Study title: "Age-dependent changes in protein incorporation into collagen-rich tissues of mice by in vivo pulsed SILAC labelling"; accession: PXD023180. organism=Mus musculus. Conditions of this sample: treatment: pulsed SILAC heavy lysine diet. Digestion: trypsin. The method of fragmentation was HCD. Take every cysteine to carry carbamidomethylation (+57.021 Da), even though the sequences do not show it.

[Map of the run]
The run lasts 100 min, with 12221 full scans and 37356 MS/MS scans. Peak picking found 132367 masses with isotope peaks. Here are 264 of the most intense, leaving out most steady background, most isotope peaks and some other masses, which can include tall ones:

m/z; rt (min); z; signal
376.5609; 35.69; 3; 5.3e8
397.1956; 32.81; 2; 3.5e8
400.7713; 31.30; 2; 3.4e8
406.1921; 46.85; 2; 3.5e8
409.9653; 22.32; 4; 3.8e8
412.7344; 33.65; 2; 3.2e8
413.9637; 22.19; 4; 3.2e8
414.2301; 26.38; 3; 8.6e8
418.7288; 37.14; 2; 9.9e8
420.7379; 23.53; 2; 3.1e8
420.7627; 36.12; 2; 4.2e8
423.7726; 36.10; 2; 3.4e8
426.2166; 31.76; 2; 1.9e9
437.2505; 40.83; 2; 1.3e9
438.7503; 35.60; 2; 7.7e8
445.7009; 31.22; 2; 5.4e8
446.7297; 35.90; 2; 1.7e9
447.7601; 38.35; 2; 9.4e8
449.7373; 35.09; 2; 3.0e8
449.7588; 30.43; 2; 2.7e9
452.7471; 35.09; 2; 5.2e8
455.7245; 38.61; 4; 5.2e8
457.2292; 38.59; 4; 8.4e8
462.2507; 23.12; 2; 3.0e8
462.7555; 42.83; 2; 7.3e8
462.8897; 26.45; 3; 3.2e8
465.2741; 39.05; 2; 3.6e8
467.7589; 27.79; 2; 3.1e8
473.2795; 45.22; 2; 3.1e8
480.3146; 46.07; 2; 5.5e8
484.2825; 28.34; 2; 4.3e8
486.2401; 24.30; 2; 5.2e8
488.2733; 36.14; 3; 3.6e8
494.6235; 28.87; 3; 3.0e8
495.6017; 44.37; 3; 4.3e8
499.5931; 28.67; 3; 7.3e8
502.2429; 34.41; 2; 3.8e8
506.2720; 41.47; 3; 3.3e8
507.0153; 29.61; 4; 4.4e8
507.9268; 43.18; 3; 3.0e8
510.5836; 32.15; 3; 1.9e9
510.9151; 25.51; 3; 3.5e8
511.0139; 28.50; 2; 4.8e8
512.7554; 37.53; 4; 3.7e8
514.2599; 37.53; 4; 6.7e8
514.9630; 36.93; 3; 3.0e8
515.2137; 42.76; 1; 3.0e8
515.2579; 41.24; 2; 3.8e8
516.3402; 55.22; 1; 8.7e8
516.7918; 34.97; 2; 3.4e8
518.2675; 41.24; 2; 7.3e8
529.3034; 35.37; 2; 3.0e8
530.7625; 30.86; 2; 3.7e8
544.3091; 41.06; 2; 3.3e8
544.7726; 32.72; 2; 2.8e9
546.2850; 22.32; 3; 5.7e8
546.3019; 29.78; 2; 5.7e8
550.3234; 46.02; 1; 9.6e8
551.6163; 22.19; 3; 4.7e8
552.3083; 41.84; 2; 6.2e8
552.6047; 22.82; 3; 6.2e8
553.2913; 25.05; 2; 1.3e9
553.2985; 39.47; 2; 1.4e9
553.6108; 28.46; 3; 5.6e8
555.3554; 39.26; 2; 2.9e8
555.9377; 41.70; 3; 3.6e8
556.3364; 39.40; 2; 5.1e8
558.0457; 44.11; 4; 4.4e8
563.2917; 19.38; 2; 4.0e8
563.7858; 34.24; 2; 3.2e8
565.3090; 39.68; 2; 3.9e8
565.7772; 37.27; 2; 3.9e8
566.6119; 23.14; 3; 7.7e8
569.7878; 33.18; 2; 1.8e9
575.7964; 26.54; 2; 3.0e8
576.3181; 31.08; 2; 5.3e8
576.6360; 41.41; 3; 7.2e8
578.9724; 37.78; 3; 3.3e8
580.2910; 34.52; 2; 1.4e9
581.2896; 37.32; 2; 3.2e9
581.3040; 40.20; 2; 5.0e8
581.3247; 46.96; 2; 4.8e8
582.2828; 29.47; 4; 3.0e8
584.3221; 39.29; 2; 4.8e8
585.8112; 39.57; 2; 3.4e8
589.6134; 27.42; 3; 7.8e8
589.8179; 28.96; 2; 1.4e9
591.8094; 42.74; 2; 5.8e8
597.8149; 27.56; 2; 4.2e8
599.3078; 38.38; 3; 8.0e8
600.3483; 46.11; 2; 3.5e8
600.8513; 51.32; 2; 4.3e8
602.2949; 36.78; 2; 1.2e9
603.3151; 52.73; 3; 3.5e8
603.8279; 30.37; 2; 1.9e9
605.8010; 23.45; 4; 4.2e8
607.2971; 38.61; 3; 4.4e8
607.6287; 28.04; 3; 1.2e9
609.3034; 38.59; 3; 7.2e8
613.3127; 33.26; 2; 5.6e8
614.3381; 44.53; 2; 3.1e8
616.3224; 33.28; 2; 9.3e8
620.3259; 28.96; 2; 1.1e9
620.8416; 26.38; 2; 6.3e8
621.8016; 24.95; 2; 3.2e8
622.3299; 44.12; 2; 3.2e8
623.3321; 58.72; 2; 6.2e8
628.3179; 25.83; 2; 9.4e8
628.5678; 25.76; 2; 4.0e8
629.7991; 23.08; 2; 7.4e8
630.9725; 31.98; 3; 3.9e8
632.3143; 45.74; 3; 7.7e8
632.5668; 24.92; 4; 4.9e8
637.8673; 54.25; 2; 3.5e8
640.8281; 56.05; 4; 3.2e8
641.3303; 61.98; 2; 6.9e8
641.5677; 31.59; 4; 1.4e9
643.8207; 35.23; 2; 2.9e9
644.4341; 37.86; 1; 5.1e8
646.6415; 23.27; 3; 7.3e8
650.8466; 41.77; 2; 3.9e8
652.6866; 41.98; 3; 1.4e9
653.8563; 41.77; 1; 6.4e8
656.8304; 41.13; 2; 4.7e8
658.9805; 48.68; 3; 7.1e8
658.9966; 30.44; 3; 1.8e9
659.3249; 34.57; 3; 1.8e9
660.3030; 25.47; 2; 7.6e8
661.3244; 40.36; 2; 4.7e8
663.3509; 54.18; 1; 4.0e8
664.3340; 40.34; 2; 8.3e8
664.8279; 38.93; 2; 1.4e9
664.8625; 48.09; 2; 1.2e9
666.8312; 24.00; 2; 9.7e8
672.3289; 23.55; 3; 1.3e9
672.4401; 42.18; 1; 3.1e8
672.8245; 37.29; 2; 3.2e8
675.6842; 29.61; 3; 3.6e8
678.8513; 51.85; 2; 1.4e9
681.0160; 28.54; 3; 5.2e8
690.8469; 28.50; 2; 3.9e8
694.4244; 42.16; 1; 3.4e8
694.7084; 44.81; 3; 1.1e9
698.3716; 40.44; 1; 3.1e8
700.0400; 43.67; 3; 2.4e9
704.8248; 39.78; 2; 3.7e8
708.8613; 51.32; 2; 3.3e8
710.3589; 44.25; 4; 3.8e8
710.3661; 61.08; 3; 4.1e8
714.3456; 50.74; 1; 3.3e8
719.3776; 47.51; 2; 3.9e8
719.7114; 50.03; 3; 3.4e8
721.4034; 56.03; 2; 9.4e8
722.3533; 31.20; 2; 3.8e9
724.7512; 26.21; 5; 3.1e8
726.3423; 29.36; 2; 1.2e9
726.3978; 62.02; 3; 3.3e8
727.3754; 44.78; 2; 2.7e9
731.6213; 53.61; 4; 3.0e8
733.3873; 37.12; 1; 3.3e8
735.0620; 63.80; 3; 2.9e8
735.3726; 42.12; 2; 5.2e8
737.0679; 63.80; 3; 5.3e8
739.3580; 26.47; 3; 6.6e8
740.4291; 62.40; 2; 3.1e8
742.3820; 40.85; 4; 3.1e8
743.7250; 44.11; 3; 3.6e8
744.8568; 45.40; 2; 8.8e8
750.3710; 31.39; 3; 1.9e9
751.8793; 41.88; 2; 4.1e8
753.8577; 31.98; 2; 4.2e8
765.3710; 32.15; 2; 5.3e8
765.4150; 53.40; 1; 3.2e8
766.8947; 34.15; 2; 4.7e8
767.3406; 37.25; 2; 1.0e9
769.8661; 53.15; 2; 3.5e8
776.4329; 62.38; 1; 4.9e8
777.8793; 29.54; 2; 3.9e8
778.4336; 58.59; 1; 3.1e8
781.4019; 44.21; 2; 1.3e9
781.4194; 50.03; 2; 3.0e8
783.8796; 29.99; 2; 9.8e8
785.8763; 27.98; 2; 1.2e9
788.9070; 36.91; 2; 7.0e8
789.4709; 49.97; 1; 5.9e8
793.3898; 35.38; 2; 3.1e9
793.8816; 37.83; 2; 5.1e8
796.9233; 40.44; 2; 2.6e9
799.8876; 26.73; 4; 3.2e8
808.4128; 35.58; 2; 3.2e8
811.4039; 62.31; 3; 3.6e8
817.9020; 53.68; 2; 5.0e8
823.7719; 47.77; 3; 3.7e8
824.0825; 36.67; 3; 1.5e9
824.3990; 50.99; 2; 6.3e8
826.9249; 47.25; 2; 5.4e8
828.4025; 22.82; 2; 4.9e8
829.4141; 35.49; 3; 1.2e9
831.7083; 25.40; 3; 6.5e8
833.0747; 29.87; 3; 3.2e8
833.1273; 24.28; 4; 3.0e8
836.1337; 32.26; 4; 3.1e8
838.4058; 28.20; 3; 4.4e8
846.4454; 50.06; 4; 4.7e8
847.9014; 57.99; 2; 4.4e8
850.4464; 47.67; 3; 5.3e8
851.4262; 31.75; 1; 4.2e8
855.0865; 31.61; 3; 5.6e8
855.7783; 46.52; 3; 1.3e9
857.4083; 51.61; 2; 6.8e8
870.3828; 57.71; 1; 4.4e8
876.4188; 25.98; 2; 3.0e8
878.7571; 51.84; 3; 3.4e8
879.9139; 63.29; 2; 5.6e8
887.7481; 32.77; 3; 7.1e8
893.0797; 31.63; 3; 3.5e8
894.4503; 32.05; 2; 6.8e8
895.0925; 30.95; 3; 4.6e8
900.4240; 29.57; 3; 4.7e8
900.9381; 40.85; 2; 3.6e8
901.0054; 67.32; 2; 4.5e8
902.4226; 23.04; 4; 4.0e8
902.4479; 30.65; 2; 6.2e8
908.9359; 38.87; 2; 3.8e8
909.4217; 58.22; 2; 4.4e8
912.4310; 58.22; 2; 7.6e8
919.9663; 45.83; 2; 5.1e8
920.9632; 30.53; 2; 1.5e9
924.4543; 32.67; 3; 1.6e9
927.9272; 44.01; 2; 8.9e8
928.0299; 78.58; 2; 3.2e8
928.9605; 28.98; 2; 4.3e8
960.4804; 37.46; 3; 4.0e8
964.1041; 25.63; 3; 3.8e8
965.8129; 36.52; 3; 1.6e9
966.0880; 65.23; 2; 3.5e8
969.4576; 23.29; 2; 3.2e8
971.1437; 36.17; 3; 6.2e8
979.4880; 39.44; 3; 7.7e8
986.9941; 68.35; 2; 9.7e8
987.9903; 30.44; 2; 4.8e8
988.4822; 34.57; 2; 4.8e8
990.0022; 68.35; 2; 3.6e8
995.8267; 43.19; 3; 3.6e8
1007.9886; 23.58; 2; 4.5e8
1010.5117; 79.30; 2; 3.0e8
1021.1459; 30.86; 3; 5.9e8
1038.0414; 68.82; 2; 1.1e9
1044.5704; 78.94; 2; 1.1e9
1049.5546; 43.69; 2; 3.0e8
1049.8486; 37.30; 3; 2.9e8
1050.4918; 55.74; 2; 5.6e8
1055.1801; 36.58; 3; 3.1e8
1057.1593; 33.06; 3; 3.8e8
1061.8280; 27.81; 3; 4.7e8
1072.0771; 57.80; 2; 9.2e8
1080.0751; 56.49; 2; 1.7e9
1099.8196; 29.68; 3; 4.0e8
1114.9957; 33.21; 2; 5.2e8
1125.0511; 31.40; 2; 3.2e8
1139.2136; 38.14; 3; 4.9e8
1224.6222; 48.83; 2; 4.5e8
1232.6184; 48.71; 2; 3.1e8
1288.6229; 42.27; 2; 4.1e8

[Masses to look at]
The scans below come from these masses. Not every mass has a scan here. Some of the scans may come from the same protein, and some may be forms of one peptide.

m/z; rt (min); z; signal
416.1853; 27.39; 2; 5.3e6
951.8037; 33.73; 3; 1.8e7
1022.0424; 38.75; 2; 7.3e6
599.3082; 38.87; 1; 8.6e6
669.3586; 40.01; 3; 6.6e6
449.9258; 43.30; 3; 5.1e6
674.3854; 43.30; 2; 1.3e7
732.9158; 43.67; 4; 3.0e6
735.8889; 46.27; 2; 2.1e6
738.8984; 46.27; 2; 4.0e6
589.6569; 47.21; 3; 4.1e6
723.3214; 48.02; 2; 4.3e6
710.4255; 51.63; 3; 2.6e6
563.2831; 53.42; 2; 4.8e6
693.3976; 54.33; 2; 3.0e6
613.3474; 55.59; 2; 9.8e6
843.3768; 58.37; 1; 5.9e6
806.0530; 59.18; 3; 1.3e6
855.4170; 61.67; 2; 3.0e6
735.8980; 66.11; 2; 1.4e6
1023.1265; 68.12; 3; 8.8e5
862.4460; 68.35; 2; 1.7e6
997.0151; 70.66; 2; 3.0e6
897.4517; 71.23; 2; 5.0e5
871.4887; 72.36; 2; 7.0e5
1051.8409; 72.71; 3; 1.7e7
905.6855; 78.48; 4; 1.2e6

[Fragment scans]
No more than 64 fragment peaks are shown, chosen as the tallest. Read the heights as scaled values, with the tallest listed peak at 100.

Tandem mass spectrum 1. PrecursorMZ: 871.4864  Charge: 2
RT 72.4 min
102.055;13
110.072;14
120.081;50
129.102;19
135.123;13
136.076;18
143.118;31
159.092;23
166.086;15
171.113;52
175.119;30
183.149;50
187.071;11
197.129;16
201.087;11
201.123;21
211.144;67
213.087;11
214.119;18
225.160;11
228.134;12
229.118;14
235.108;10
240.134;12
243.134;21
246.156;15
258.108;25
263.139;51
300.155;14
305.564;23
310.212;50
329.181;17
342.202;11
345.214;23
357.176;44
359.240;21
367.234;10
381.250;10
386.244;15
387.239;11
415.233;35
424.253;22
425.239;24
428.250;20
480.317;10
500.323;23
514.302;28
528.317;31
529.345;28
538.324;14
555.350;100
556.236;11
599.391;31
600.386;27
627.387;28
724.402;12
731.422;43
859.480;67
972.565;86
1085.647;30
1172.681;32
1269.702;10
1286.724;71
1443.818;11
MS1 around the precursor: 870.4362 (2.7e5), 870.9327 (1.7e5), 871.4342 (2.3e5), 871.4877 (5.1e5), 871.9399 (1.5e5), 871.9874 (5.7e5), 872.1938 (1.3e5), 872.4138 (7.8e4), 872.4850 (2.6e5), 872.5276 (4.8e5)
Candidates:
#1 VAEGVNSLLQMAGLLAR (0.99)
Protein: Replication factor C subunit 2 (Rfc2, Q9WUK4)
What each peak is:
mz,ion
972.565,y(9)
1286.724,y(12)
859.480,y(8)
171.113,b(2)
357.176,b(4)
731.422,y(7)
1172.681,y(11)
143.118,a(2)
1085.647,y(10)
175.119,y(1)
529.345,y(5)
600.386,y(6)
258.108,int. AEG
359.240,y(3)
428.250,int. NSLL
329.181,a(4)
246.156,y(2)
300.155,b(3)
102.055,imm. E
1269.702,y(12)-NH3

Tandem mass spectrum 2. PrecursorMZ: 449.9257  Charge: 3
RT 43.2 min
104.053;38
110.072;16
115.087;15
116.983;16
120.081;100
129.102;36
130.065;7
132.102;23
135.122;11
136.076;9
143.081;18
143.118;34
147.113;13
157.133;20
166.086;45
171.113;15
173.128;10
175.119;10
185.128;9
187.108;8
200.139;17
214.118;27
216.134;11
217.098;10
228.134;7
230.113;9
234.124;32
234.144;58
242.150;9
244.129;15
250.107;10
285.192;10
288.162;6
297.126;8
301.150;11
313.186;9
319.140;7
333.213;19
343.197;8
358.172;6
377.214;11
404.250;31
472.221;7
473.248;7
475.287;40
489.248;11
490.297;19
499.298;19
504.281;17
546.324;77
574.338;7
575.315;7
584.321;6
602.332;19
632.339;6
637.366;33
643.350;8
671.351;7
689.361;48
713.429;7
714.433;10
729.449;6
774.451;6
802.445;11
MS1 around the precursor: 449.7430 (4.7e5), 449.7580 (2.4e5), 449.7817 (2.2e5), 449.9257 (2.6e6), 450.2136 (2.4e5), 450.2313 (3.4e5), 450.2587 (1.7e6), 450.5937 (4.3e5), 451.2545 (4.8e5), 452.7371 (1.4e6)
Candidates:
#1 KDFLAGGIAAAVSK (0.99)
Protein: ADP/ATP translocase 1 (Slc25a4, P48962)
What each peak is:
mz,ion
120.081,imm. F
546.324,y(6)
234.144,y(2)
689.361,b(7)
475.287,y(5)
129.102,y(1)-H2O
143.118,int. GI-CO
404.250,y(4)
214.118,int. AAA
157.133,int. LA-CO
333.213,y(3)
143.081,int. AA
504.281,b(4)
171.113,int. GI
115.087,int. AA-CO
244.129,b(2)
147.113,y(1)
216.134,a(2)
802.445,b(8)
242.150,int. LAG
313.186,int. GIAA
185.128,int. LA
187.108,int. VS
671.351,b(7)-H2O
228.134,int. GGI
575.315,b(5)
288.162,b(5)²⁺
632.339,b(6)
774.451,a(8)

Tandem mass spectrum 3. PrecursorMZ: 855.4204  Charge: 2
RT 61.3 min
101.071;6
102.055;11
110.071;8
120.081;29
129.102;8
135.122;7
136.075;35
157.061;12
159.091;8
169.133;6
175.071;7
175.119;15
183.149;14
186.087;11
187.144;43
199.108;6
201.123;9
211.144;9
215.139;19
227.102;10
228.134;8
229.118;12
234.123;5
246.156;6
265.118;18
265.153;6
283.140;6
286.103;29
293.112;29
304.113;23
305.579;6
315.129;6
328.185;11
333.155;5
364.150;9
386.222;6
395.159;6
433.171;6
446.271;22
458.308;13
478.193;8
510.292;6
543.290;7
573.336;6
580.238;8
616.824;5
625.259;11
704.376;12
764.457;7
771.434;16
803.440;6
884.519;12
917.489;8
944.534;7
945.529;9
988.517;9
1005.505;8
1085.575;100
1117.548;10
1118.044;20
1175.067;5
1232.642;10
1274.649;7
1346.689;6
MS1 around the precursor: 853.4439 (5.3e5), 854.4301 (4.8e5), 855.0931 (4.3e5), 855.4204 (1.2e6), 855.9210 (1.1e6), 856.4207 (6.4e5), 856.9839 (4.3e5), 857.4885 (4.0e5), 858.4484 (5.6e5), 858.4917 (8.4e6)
Candidates:
#1 YEANFPANVMDVIAR (0.99)
Protein: Probable ATP-dependent RNA helicase DDX5 (Ddx5, Q61656)
What each peak is:
mz,ion
1085.575,y(10)
136.075,imm. Y
293.112,b(2)
120.081,imm. F
265.118,a(2)
175.119,y(1)
458.308,y(4)
704.376,y(6)
186.087,int. AN
102.055,imm. E
625.259,b(5)
328.185,int. DVI
1232.642,y(11)
988.517,y(9)
364.150,b(3)
478.193,b(4)
917.489,y(8)
543.290,y(10)²⁺
803.440,y(7)
283.140,int. PAN
315.129,int. EAN
1346.689,y(12)
573.336,y(5)
246.156,y(2)
616.824,y(11)²⁺
333.155,int. ANF

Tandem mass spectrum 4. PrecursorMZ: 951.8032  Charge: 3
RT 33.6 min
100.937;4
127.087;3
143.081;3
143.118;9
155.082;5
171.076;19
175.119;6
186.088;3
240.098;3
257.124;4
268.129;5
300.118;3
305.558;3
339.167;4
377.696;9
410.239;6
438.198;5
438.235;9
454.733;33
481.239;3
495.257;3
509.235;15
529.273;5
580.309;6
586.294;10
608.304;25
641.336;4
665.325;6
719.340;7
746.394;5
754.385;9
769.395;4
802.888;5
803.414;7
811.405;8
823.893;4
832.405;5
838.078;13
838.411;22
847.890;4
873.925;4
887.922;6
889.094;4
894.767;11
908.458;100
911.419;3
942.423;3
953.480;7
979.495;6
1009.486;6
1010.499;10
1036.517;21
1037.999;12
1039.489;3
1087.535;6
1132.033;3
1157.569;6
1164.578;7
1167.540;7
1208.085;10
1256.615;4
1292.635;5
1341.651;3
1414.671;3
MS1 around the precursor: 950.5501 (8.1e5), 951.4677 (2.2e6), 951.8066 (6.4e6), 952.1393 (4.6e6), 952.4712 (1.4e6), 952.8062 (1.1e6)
Candidates: no peptide assigned

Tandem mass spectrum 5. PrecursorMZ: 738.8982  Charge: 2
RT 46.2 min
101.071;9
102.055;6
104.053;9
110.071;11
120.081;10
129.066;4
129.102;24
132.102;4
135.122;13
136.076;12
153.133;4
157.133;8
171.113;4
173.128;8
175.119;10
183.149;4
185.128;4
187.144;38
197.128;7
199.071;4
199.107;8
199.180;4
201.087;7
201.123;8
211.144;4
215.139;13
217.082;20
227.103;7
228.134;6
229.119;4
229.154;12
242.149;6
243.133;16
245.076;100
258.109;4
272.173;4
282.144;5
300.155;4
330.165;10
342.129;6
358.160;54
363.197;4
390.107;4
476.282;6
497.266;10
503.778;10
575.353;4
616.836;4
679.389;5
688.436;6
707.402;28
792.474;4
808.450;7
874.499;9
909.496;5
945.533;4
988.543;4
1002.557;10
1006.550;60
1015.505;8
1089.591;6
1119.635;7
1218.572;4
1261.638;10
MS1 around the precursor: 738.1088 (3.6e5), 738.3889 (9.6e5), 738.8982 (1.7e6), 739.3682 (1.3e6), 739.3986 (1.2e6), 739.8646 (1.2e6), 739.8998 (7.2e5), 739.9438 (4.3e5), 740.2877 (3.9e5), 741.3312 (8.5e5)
Candidates:
#1 DEILPTTPISEQK(+6.02) (0.99)
Protein: Small ribosomal subunit protein uS3 (Rps3, P62908)
What each peak is:
mz,ion
245.076,b(2)
1006.550,y(9)
358.160,b(3)
707.402,y(6)
217.082,a(2)
243.133,int. EI
215.139,int. EI-CO
135.122,y(1)-H2O
330.165,a(3)
503.778,y(9)²⁺
497.266,y(4)
101.071,imm. Q
199.107,int. PT
201.123,int. IS
173.128,int. IS-CO
1119.635,y(10)
808.450,y(7)
102.055,imm. E
282.144,int. PTT-H2O
909.496,y(8)
988.543,y(9)-H2O
153.133,y(1)
183.149,int. LP-CO
258.109,int. EQ
211.144,int. LP
171.113,int. PT-CO
300.155,int. PTT

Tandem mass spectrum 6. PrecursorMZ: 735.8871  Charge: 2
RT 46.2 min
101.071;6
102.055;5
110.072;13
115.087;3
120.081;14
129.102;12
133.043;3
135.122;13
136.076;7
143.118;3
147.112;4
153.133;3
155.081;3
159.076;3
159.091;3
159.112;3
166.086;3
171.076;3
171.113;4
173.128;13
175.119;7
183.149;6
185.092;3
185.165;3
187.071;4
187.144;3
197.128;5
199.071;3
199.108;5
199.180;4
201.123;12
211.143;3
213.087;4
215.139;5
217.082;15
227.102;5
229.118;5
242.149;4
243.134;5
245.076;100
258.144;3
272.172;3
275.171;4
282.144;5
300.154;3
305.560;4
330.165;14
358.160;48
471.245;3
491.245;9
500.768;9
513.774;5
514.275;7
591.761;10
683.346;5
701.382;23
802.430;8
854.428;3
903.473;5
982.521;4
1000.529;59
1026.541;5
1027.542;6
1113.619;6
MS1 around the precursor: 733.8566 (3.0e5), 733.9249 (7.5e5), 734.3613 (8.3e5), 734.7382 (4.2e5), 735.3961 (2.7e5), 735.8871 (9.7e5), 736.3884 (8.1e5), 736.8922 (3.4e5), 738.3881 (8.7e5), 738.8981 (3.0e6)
Compared with scan 5, the neutral mass is about 6.02 Da lighter. The peaks in common include scan 5's b(2) and b(3). Moved by the same mass: scan 5's y(1) to 147.112, y(4) to 491.245, y(6) to 701.382, y(7) to 802.430, y(8) to 903.473.
Candidates:
#1 DEILPTTPISEQK (0.99)
Protein: Small ribosomal subunit protein uS3 (Rps3, P62908)
What each peak is:
mz,ion
245.076,b(2)
1000.529,y(9)
358.160,b(3)
701.382,y(6)
217.082,a(2)
330.165,a(3)
173.128,int. IS-CO
129.102,y(1)-H2O
201.123,int. IS
491.245,y(4)
500.768,y(9)²⁺
802.430,y(7)
101.071,imm. Q
183.149,int. LP-CO
1113.619,y(10)
903.473,y(8)
282.144,int. PTT-H2O
102.055,imm. E
199.108,int. PT
215.139,int. EI-CO
243.134,int. EI
982.521,y(9)-H2O
171.113,int. PT-CO
275.171,y(2)
147.112,y(1)
300.154,int. PTT
211.143,int. LP
258.144,y(2)-NH3
471.245,b(4)

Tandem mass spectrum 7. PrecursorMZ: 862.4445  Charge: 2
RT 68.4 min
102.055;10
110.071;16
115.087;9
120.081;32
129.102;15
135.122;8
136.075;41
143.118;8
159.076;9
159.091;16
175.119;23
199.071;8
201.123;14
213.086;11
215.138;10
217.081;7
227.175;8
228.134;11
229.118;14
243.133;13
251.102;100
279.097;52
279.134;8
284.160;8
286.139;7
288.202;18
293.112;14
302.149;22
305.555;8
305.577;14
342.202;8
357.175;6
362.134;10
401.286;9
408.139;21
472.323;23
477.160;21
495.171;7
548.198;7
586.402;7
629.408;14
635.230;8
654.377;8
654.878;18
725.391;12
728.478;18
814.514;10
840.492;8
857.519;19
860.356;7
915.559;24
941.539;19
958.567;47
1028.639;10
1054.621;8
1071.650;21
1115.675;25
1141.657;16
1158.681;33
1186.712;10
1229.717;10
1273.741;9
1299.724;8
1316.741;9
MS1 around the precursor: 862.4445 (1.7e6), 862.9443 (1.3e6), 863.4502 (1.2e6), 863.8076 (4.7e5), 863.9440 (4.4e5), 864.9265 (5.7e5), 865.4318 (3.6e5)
Candidates:
#1 DYESASLTEVR(+0.98)ALLR (0.90)
Protein: Alpha-actinin-2 (Actn2, Q9JI91)
What each peak is:
mz,ion
251.102,a(2)
279.097,b(2)
958.567,y(8)
136.075,imm. Y
1158.681,y(10)
175.119,y(1)
472.323,y(4)
477.160,b(4)-H2O
1071.650,y(9)
408.139,b(3)
941.539,y(8)-NH3
857.519,y(7)
288.202,y(2)
728.478,y(6)
1141.657,y(10)-NH3
201.123,int. SL
229.118,int. EV
293.112,int. YE
629.408,y(5)
215.138,int. LT
102.055,imm. E
1229.717,y(11)
401.286,y(3)
1316.741,y(12)
159.076,int. SA
199.071,int. ES-H2O
1054.621,y(9)-NH3
1299.724,y(12)-NH3
840.492,y(7)-NH3
635.230,b(6)-H2O
227.175,int. LL
548.198,b(5)-H2O
217.081,int. ES
495.171,b(4)

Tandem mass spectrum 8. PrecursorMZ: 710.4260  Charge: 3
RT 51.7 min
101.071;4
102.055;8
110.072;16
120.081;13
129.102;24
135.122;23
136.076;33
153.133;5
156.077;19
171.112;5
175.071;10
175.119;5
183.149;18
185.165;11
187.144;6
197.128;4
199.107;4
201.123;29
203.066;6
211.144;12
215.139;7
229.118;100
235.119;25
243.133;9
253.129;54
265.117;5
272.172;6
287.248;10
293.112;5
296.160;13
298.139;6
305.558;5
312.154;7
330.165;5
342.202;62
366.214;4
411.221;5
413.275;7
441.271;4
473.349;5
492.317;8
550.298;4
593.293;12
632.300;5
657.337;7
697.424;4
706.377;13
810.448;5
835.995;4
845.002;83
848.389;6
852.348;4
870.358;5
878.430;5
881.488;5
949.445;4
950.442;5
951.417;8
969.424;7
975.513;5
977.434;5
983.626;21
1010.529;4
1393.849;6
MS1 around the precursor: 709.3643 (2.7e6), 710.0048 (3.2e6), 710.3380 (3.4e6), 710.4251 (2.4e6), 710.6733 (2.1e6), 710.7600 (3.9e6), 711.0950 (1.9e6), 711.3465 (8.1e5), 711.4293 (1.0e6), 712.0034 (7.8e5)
Candidates:
#1 VELVPPTPAEIPTAIQSVK(+6.02)K(+6.02) (0.90)
Protein: ATP synthase F(0) complex subunit g, mitochondrial (Atp5mg, Q9CPQ8)
What each peak is:
mz,ion
229.118,b(2)
845.002,y(16)²⁺
342.202,b(3)
201.123,a(2)
135.122,y(1)-H2O
983.626,y(9)
183.149,int. IP-CO
296.160,int. PPT
593.293,int. PPTPAE
211.144,int. IP
287.248,y(2)
243.133,int. EL
492.317,y(9)²⁺
102.055,imm. E
215.139,int. EL-CO
413.275,a(4)
1393.849,y(13)
298.139,int. PAE
171.112,int. PT-CO
153.133,y(1)
473.349,y(4)
411.221,int. PAEI
835.995,y(16)-H2O²⁺
199.107,int. PT
441.271,b(4)
101.071,imm. Q
697.424,y(13)²⁺
197.128,int. VP

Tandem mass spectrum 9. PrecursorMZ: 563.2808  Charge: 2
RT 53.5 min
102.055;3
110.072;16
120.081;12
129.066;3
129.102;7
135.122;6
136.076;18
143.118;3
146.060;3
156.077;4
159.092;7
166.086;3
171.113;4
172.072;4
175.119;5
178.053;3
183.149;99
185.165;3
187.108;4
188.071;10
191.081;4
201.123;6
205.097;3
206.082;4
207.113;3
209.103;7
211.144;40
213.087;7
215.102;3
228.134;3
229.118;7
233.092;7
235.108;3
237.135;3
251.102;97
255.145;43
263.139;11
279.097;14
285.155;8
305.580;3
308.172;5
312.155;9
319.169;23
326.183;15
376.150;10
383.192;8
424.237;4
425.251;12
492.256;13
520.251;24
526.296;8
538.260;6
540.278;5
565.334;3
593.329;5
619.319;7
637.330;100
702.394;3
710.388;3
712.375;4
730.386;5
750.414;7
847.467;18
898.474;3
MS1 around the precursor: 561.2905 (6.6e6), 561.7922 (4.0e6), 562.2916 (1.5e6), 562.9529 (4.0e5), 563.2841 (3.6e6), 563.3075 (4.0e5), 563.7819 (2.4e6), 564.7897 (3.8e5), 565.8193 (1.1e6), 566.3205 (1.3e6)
Candidates:
#1 DYPLPDVAHV (0.99)
Protein: Cytochrome c oxidase subunit 4 isoform 1, mitochondrial (Cox4i1, P19783)
What each peak is:
mz,ion
637.330,y(6)
183.149,int. PL-CO
251.102,a(2)
255.145,y(2)
211.144,int. PL
520.251,int. PDVAH
319.169,y(6)²⁺
136.076,imm. Y
847.467,y(8)
110.072,imm. H
326.183,y(3)
279.097,b(2)
425.251,y(4)
376.150,b(3)
312.155,int. PDV
383.192,int. PDVA
213.087,int. PD
619.319,y(6)-H2O
750.414,y(7)
209.103,int. AH
593.329,int. PLPDVA
540.278,y(5)
308.172,y(3)-H2O
424.237,y(8)²⁺
187.108,int. DV-CO
171.113,int. VA
237.135,y(2)-H2O
215.102,int. DV
143.118,int. VA-CO

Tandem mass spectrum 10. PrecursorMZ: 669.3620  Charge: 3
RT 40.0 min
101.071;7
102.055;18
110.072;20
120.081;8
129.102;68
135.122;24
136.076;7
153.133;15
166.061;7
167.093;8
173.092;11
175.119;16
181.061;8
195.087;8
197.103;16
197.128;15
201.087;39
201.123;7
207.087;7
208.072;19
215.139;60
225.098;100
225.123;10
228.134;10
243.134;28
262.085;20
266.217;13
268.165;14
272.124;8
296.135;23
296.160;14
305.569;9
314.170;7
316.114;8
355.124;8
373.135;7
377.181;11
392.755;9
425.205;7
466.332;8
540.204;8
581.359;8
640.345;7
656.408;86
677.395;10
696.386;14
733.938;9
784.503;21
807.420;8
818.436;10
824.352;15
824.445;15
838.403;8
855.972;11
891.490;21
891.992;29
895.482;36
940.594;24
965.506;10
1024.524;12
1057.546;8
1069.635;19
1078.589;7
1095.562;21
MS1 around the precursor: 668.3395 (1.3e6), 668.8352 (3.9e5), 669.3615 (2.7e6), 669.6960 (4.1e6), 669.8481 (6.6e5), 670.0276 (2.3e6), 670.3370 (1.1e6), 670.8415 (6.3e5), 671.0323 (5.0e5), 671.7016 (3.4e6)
Candidates:
#1 SHAEDLGNLEGVKPAVLTR (0.99)
Protein: Band 3 anion transport protein (Slc4a1, P04919)
What each peak is:
mz,ion
225.098,b(2)
656.408,y(6)
891.992,y(17)²⁺ iso1
940.594,y(9)
296.135,b(3)
784.503,y(7)
891.490,y(17)²⁺
110.072,imm. H
1069.635,y(10)
102.055,imm. E
175.119,y(1)
197.103,a(2)
824.352,b(8)
268.165,int. PAV
855.972,y(16)²⁺
677.395,y(13)²⁺
392.755,y(7)²⁺
733.938,y(14)²⁺
540.204,b(5)
316.114,int. AED
640.345,y(18)³⁺
207.087,b(2)-H2O

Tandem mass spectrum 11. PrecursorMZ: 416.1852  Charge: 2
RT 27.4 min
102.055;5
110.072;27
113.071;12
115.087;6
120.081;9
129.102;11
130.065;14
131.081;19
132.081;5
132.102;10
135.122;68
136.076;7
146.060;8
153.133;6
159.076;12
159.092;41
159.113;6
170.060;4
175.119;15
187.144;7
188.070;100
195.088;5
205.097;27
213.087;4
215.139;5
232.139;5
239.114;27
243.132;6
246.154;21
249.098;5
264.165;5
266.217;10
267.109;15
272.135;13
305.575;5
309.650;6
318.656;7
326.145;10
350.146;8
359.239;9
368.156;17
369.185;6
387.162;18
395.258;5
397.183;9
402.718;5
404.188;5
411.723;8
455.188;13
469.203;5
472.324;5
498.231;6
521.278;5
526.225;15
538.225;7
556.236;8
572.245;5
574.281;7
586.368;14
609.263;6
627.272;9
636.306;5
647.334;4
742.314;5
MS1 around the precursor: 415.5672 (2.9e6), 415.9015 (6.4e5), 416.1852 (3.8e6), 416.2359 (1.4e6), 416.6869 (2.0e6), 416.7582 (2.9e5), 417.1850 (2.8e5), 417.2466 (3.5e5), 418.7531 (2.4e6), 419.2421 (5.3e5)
Candidates:
#1 ASTHETW (0.70)
#2 other (0.30)
Protein: Alpha-actinin-2 (Actn2, Q9JI91), if the peptide is right
What each peak is:
mz,ion
159.092,imm. W
110.072,imm. H
205.097,y(1)
131.081,a(2)
368.156,int. THE
526.225,b(5)
455.188,int. STHE
159.076,b(2)
326.145,int. STH
397.183,b(4)
627.272,b(6)
350.146,int. THE-H2O
609.263,b(6)-H2O
498.231,a(5)
369.185,a(4)
742.314,y(6)-H2O
102.055,imm. E
469.203,int. THET
572.245,y(4)

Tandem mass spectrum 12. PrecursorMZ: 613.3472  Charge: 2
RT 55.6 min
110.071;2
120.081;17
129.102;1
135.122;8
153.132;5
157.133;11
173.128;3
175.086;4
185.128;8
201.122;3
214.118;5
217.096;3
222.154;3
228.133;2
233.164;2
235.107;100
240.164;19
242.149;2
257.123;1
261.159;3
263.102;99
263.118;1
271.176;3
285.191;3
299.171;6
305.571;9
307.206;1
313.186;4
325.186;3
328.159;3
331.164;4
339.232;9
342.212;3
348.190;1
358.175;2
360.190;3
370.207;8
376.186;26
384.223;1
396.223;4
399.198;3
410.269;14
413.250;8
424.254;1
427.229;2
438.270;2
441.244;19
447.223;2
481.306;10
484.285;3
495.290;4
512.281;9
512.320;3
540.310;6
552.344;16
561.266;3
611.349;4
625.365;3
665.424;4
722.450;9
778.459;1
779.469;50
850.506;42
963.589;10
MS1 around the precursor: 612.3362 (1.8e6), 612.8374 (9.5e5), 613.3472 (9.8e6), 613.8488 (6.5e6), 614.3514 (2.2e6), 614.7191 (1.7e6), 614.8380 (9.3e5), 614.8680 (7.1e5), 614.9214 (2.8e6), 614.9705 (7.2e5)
Candidates:
#1 DFLAGGIAAAVSK(+6.02) (0.99)
Protein: ADP/ATP translocase 1 (Slc25a4, P48962)
What each peak is:
mz,ion
235.107,a(2)
263.102,b(2)
779.469,y(9)
850.506,y(10)
376.186,b(3)
240.164,y(2)
120.081,imm. F
552.344,y(6)
410.269,y(4)
157.133,int. LA-CO
481.306,y(5)
963.589,y(11)
722.450,y(8)
339.232,y(3)
135.122,y(1)-H2O
185.128,int. LA
299.171,int. LAGG
153.132,y(1)
214.118,int. AAA
313.186,int. GIAA
665.424,y(7)
561.266,b(6)
222.154,y(2)-H2O
261.159,int. FL
242.149,int. LAG
447.223,b(4)
233.164,int. FL-CO
228.133,int. GGI
358.175,b(3)-H2O
348.190,a(3)

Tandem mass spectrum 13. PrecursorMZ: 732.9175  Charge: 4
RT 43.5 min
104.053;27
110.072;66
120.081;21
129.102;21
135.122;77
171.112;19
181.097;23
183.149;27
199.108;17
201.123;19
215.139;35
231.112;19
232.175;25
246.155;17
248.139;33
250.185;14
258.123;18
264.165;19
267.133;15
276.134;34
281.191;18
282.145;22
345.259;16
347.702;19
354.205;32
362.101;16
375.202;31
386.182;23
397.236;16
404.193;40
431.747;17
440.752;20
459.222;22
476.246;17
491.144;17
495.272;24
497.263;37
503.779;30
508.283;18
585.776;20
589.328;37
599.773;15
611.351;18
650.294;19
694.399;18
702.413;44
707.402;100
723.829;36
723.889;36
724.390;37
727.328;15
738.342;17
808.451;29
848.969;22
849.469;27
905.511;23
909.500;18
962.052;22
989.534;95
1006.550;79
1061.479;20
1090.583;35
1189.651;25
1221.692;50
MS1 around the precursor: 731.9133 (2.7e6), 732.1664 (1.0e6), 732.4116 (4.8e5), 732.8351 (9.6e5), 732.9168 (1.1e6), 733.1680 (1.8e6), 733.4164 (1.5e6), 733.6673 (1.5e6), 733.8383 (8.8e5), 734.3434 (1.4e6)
Against scan 5, the neutral mass is about 1451.86 Da heavier. Recurring here: that scan's y(4), y(6), y(7), y(8), y(9) and y(9)²⁺.
Candidates:
#1 K(+6.02)PLPDHVSIVEPK(+6.02)DEILPTTPISEQK(+6.02) (0.99)
Protein: Small ribosomal subunit protein uS3 (Rps3, P62908)
What each peak is:
mz,ion
707.402,y(6)
1006.550,y(9)
135.122,y(1)-H2O
110.072,imm. H
1221.692,b(11)
702.413,int. PK(+6.02)DEIL
497.263,y(4)
589.328,int. PK(+6.02)DEI
354.205,y(6)²⁺
503.779,y(9)²⁺
808.451,y(7)
849.469,b(15)²⁺ iso1
232.175,b(2)
181.097,int. PT-H2O
905.511,b(16)²⁺
848.969,b(15)²⁺
962.052,b(17)²⁺
440.752,b(8)²⁺
201.123,int. SI
171.112,int. PT-CO
264.165,y(2)-NH3
347.702,b(6)²⁺
909.500,y(8)
694.399,b(6)
281.191,y(2)
611.351,b(11)²⁺
476.246,int. EPK(+6.02)D
199.108,int. PT
431.747,b(8)-H2O²⁺
397.236,b(7)²⁺
345.259,b(3)

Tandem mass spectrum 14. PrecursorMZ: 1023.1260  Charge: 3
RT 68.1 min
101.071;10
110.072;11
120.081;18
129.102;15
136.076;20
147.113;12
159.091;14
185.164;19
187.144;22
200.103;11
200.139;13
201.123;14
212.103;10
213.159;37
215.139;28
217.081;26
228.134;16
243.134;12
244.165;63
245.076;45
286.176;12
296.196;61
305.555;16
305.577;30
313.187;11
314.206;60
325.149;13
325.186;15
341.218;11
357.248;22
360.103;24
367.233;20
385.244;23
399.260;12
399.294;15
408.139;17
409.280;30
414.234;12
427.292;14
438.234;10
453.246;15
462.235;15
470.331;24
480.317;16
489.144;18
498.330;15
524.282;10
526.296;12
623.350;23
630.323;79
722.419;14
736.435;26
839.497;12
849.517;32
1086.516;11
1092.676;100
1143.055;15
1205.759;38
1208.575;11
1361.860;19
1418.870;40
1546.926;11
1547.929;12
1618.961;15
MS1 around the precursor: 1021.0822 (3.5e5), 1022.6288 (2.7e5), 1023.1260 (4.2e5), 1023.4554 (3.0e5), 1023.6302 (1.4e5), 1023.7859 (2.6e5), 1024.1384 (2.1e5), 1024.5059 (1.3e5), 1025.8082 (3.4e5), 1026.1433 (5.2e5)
Candidates:
#1 DEDEYMIQEEEWDRDLLLDPAWEK (0.90)
Protein: Alpha-actinin-2 (Actn2, Q9JI91)
What each peak is:
mz,ion
630.323,y(5)
245.076,b(2)
217.081,a(2)
360.103,b(3)
136.076,imm. Y
489.144,b(4)
408.139,int. DEY
129.102,y(1)-H2O
462.235,y(3)
1143.055,y(18)²⁺
159.091,imm. W
147.113,y(1)
1208.575,y(19)²⁺
1086.516,y(17)²⁺
101.071,imm. Q

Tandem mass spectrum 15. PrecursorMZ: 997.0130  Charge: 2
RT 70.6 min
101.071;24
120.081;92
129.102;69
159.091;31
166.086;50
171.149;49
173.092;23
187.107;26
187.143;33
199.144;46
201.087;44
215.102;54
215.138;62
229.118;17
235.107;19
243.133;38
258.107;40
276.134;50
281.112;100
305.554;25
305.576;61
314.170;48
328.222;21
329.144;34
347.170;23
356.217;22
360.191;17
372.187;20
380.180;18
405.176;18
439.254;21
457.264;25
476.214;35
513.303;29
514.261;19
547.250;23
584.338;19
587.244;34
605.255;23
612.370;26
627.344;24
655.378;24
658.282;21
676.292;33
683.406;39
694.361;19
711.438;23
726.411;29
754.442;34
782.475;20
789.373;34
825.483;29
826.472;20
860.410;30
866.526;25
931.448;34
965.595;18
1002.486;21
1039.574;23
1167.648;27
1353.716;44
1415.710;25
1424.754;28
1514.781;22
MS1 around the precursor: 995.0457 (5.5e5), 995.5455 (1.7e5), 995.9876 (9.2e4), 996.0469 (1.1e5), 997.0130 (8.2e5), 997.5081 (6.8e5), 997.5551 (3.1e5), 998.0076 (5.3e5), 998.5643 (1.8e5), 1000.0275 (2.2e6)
Candidates:
#1 EAFQEALAAAGDKLVVVDF (0.98)
Protein: Thioredoxin (Txn, P10639)
What each peak is:
mz,ion
281.112,y(2)
120.081,imm. F
166.086,y(1)
314.170,int. EAL
201.087,b(2)
476.214,b(4)
587.244,b(5)-H2O
329.144,int. QEA
931.448,b(9)
789.373,b(7)
676.292,b(6)
860.410,b(8)
1415.710,b(14)
101.071,imm. Q
347.170,int. AFQ
173.092,a(2)
605.255,b(5)
1514.781,b(15)
1002.486,b(10)
658.282,b(6)-H2O
372.187,int. AGDK
405.176,int. FQE
380.180,y(3)

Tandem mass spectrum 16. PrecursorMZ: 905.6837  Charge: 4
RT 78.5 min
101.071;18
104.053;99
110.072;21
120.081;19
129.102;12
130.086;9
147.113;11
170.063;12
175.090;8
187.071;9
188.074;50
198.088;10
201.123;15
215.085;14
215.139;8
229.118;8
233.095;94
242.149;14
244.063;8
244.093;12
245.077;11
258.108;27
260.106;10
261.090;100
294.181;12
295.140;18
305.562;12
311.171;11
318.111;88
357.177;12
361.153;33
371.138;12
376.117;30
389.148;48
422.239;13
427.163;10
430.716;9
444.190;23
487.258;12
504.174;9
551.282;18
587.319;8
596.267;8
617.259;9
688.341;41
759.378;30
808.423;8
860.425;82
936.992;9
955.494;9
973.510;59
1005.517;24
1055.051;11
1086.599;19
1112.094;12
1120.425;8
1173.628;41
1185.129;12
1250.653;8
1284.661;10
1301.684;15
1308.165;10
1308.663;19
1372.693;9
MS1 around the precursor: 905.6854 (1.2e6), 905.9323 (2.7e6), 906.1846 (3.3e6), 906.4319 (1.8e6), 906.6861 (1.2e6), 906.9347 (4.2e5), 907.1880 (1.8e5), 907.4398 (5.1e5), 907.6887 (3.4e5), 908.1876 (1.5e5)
Candidates:
#1 MEGAMEDLQDMFIVHSIEEIQSLITAHEQFK (0.99)
Protein: Alpha-actinin-2 (Actn2, Q9JI91)
What each peak is:
mz,ion
261.090,b(2)
104.053,imm. M
233.095,a(2)
318.111,b(3)
860.425,y(7)
973.510,y(8)
389.148,b(4)
1173.628,y(10)
688.341,y(5)
361.153,a(4)
376.117,int. MED
759.378,y(6)
258.108,int. EQ
1005.517,y(17)²⁺
110.072,imm. H
120.081,imm. F
1308.663,y(22)²⁺ iso1
1086.599,y(9)
101.071,imm. Q
551.282,y(4)
1301.684,y(11)
201.123,int. SI
242.149,int. LQ
422.239,y(3)
294.181,y(2)
357.177,int. DLQ
487.258,y(8)²⁺
1185.129,y(20)²⁺
244.093,int. QD
371.138,b(4)-H2O
129.102,y(1)-H2O
1055.051,y(18)²⁺
245.077,int. ED
147.113,y(1)
260.106,int. GAM
1284.661,y(11)-NH3
1308.165,y(22)²⁺
430.716,y(7)²⁺
187.071,int. EG
130.086,y(1)-NH3
936.992,y(16)²⁺
955.494,y(8)-H2O
1250.653,y(21)²⁺
229.118,int. DL
215.139,int. IT
1120.425,b(10)
587.319,y(10)²⁺

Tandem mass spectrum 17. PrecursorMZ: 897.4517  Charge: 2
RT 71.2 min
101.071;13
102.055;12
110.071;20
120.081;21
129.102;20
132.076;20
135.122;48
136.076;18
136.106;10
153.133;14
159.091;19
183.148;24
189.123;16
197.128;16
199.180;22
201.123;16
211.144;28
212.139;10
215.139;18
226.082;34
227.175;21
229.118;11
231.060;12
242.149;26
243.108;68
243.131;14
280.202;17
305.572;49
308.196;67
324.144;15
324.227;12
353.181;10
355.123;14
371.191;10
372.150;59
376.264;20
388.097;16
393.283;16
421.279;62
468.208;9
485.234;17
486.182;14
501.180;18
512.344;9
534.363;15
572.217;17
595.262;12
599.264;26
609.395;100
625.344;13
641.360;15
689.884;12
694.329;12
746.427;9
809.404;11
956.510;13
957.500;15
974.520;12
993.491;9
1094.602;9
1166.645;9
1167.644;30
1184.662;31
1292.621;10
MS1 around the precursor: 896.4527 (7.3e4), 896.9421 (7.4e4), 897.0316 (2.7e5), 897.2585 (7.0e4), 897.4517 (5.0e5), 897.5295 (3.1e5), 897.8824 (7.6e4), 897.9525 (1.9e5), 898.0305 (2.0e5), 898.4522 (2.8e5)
Candidates:
#1 NQELQWVEAAHWIGL (0.80)
#2 other (0.20)
Protein: Band 3 anion transport protein (Slc4a1, P04919), if the peptide is right
What each peak is:
mz,ion
243.108,b(2)
372.150,b(3)
226.082,b(2)-NH3
110.071,imm. H
159.091,imm. W
485.234,b(4)
189.123,y(2)
355.123,b(3)-NH3
625.344,y(5)
101.071,imm. Q
102.055,imm. E
353.181,int. QEL-H2O
371.191,int. QEL
468.208,b(4)-NH3

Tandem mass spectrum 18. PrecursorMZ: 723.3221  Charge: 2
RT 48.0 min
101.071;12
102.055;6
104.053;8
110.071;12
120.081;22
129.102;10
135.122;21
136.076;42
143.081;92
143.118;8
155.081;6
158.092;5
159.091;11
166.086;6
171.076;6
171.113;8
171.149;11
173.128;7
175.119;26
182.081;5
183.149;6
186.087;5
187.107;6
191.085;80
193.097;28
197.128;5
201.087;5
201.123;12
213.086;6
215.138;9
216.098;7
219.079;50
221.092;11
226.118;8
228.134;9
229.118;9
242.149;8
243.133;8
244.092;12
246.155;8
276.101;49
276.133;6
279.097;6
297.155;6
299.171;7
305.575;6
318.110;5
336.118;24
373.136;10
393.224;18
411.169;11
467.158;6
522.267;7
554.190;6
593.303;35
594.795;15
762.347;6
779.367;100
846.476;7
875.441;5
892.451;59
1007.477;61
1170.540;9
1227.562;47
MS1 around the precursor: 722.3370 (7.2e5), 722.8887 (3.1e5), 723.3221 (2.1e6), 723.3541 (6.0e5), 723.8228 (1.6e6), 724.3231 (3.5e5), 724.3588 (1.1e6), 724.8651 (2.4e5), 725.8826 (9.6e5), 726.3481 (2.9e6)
Candidates:
#1 SMGYDLGEAEFAR (0.99)
Protein: Alpha-actinin-2 (Actn2, Q9JI91)
What each peak is:
mz,ion
779.367,y(7)
191.085,a(2)
1007.477,y(9)
892.451,y(8)
219.079,b(2)
276.101,b(3)
1227.562,y(11)
136.076,imm. Y
593.303,y(5)
193.097,int. GY-CO
175.119,y(1)
336.118,int. GYD
120.081,imm. F
393.224,y(3)
201.123,int. DL-CO
221.092,int. GY
229.118,int. DL
1170.540,y(10)
104.053,imm. M
171.113,int. LG
143.118,int. LG-CO
246.155,y(2)
522.267,y(4)
467.158,int. MGYD
554.190,b(5)
762.347,y(7)-NH3
279.097,int. YD
102.055,imm. E
201.087,int. EA
158.092,y(1)-NH3

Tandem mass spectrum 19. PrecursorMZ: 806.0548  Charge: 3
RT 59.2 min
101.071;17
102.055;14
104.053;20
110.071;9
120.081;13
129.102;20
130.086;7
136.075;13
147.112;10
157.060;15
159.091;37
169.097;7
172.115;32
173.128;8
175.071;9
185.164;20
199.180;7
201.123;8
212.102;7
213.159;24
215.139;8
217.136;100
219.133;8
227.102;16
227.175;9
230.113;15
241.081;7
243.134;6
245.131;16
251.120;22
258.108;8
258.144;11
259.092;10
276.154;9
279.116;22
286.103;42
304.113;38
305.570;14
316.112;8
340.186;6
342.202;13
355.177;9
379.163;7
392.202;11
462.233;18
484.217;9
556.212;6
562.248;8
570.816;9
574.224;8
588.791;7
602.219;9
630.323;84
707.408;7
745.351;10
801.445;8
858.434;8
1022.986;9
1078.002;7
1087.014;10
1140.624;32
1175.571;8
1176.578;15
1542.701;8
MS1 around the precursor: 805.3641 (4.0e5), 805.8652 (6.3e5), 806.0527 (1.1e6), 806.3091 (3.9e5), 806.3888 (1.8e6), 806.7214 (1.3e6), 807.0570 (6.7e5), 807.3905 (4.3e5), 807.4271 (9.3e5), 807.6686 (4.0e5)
Against scan 14, this peptide measures about 651.21 Da lighter. The peaks in common include scan 14's y(1), y(3) and y(5).
Candidates:
#1 MIQEEEWDRDLLLDPAWEK (0.90)
Protein: Alpha-actinin-2 (Actn2, Q9JI91)
What each peak is:
mz,ion
217.136,a(2)
630.323,y(5)
159.091,imm. W
104.053,imm. M
129.102,y(1)-H2O
462.233,y(3)
101.071,imm. Q
245.131,b(2)
102.055,imm. E
342.202,int. DLL
258.144,y(2)-H2O
147.112,y(1)
745.351,y(6)
484.217,b(4)-H2O
276.154,y(2)
355.177,b(3)-H2O
858.434,y(7)
130.086,y(1)-NH3
1078.002,y(17)-NH3²⁺

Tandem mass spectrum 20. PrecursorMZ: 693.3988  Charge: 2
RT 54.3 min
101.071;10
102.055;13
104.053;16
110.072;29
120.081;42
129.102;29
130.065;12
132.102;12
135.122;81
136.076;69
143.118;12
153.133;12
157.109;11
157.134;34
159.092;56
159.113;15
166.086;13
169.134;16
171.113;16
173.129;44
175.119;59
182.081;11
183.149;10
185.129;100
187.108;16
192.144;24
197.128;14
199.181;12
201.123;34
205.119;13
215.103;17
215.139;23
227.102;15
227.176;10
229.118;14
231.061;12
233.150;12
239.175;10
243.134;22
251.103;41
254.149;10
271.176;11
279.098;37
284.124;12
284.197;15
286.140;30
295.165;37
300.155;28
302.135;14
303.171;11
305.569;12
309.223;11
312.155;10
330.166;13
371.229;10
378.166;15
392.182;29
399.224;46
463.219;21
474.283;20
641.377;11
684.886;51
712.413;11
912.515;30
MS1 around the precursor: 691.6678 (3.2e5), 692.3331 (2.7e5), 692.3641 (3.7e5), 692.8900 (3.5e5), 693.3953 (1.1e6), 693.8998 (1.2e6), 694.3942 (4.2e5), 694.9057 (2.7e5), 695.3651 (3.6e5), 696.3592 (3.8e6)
Candidates: unidentified

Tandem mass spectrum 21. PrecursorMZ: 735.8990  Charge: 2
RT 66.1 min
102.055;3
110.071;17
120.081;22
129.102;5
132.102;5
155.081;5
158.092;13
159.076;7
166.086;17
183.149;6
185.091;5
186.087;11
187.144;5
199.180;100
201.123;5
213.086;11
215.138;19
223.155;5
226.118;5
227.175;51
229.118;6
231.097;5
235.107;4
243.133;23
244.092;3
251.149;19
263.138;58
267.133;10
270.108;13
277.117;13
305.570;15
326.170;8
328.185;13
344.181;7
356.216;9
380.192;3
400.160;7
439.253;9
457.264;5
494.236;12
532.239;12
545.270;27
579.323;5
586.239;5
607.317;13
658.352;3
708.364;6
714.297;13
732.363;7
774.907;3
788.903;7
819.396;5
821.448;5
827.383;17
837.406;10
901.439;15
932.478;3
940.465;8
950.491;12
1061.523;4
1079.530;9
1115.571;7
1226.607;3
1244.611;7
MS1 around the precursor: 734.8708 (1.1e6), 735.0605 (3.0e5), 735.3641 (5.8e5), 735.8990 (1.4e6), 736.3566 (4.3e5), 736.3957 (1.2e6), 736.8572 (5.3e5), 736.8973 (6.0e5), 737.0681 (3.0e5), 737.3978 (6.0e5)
Candidates:
#1 LLETIDQLHLEF (0.99)
Protein: Alpha-actinin-2 (Actn2, Q9JI91)
What each peak is:
mz,ion
199.180,a(2)
227.175,b(2)
545.270,y(4)
120.081,imm. F
110.071,imm. H
166.086,y(1)
901.439,y(7)
277.117,y(2)-H2O
494.236,int. DQLH
439.253,b(4)-H2O
356.216,b(3)
326.170,int. LET-H2O
1244.611,y(10)
1115.571,y(9)
344.181,int. LET
457.264,b(4)
380.192,int. HLE
658.352,y(5)
102.055,imm. E
1226.607,y(10)-H2O

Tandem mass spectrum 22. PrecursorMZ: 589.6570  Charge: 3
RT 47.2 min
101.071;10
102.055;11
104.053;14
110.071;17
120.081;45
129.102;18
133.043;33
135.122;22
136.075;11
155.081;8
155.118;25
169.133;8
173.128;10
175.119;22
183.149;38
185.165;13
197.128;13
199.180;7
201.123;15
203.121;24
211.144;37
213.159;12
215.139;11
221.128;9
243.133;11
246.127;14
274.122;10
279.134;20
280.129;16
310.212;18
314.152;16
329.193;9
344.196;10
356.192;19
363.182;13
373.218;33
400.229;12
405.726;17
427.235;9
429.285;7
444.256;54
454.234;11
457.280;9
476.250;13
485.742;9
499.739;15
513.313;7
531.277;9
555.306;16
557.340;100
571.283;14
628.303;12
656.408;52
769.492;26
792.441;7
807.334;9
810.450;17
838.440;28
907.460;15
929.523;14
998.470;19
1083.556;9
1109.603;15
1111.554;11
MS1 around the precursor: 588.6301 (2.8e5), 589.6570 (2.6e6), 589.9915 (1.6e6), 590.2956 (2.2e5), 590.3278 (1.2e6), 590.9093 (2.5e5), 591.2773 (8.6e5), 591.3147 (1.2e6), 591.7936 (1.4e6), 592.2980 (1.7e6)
Candidates:
#1 LERGDGPICLVLAPTR (0.99)
Protein: Probable ATP-dependent RNA helicase DDX5 (Ddx5, Q61656) (or a close relative)
What each peak is:
mz,ion
557.340,y(5)
444.256,y(4)
656.408,y(6)
183.149,int. PI-CO
211.144,int. PI
373.218,y(3)
133.043,imm. C(cam)
838.440,b(8)
769.492,y(7)
175.119,y(1)
998.470,b(9)
356.192,y(3)-NH3
810.450,a(8)
499.739,b(9)²⁺
246.127,int. IC-CO
929.523,y(8)
571.283,b(5)
185.165,int. LV-CO
363.182,b(7)²⁺
628.303,b(6)
213.159,int. LV
215.139,a(2)
1111.554,b(10)
243.133,b(2)
102.055,imm. E
274.122,int. IC
1083.556,a(10)
155.081,int. GP

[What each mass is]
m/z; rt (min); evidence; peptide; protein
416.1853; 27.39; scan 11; ASTHETW (uncertain); Actn2, if the peptide is right
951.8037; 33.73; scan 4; not assigned; -
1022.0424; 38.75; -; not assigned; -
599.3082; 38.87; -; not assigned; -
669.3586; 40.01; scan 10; SHAEDLGNLEGVKPAVLTR; Slc4a1
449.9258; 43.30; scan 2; KDFLAGGIAAAVSK; Slc25a4
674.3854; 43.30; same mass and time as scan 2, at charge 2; KDFLAGGIAAAVSK; Slc25a4
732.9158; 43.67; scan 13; K(+6.02)PLPDHVSIVEPK(+6.02)DEILPTTPISEQK(+6.02); Rps3
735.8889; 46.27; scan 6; DEILPTTPISEQK; Rps3
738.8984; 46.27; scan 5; DEILPTTPISEQK(+6.02); Rps3
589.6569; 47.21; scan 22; LERGDGPICLVLAPTR; Ddx5 (or a close relative)
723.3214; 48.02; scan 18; SMGYDLGEAEFAR; Actn2
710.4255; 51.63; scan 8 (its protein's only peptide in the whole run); VELVPPTPAEIPTAIQSVK(+6.02)K(+6.02); Atp5mg (rests on one peptide)
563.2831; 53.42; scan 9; DYPLPDVAHV; Cox4i1
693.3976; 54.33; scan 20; not assigned; -
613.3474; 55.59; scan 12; DFLAGGIAAAVSK(+6.02); Slc25a4
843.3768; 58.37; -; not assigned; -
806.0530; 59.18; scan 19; MIQEEEWDRDLLLDPAWEK; Actn2
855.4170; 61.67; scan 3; YEANFPANVMDVIAR; Ddx5
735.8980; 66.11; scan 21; LLETIDQLHLEF; Actn2
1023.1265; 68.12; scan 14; DEDEYMIQEEEWDRDLLLDPAWEK; Actn2
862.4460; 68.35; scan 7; DYESASLTEVR(+0.98)ALLR; Actn2
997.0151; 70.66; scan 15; EAFQEALAAAGDKLVVVDF; Txn
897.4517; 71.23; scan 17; NQELQWVEAAHWIGL (uncertain); Slc4a1, if the peptide is right
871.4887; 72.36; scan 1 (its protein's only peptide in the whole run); VAEGVNSLLQMAGLLAR; Rfc2 (rests on one peptide)
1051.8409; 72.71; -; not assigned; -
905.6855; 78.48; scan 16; MEGAMEDLQDMFIVHSIEEIQSLITAHEQFK; Actn2

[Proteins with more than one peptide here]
- Scans 2 and 12: 2 peptides of ADP/ATP translocase 1 (Slc25a4, P48962). These scans cover residues 10-23 of its 298 residues.
- Scans 3 and 22: 2 peptides of Probable ATP-dependent RNA helicase DDX5 (Ddx5, Q61656). These scans cover residues 97-111 and 162-177 of its 614 residues. 1 of the peptides could also come from a close relative.
- Scans 5, 6 and 13: 2 peptides of Small ribosomal subunit protein uS3 (Rps3, P62908). These scans cover residues 202-227 of its 243 residues.
- Scans 7, 14, 16, 18, 19 and 21: 6 peptides of Alpha-actinin-2 (Actn2, Q9JI91). These scans cover residues 15-38, 428-442, 510-521, 532-562 and 784-796 of its 894 residues. Scan 11 may belong here too.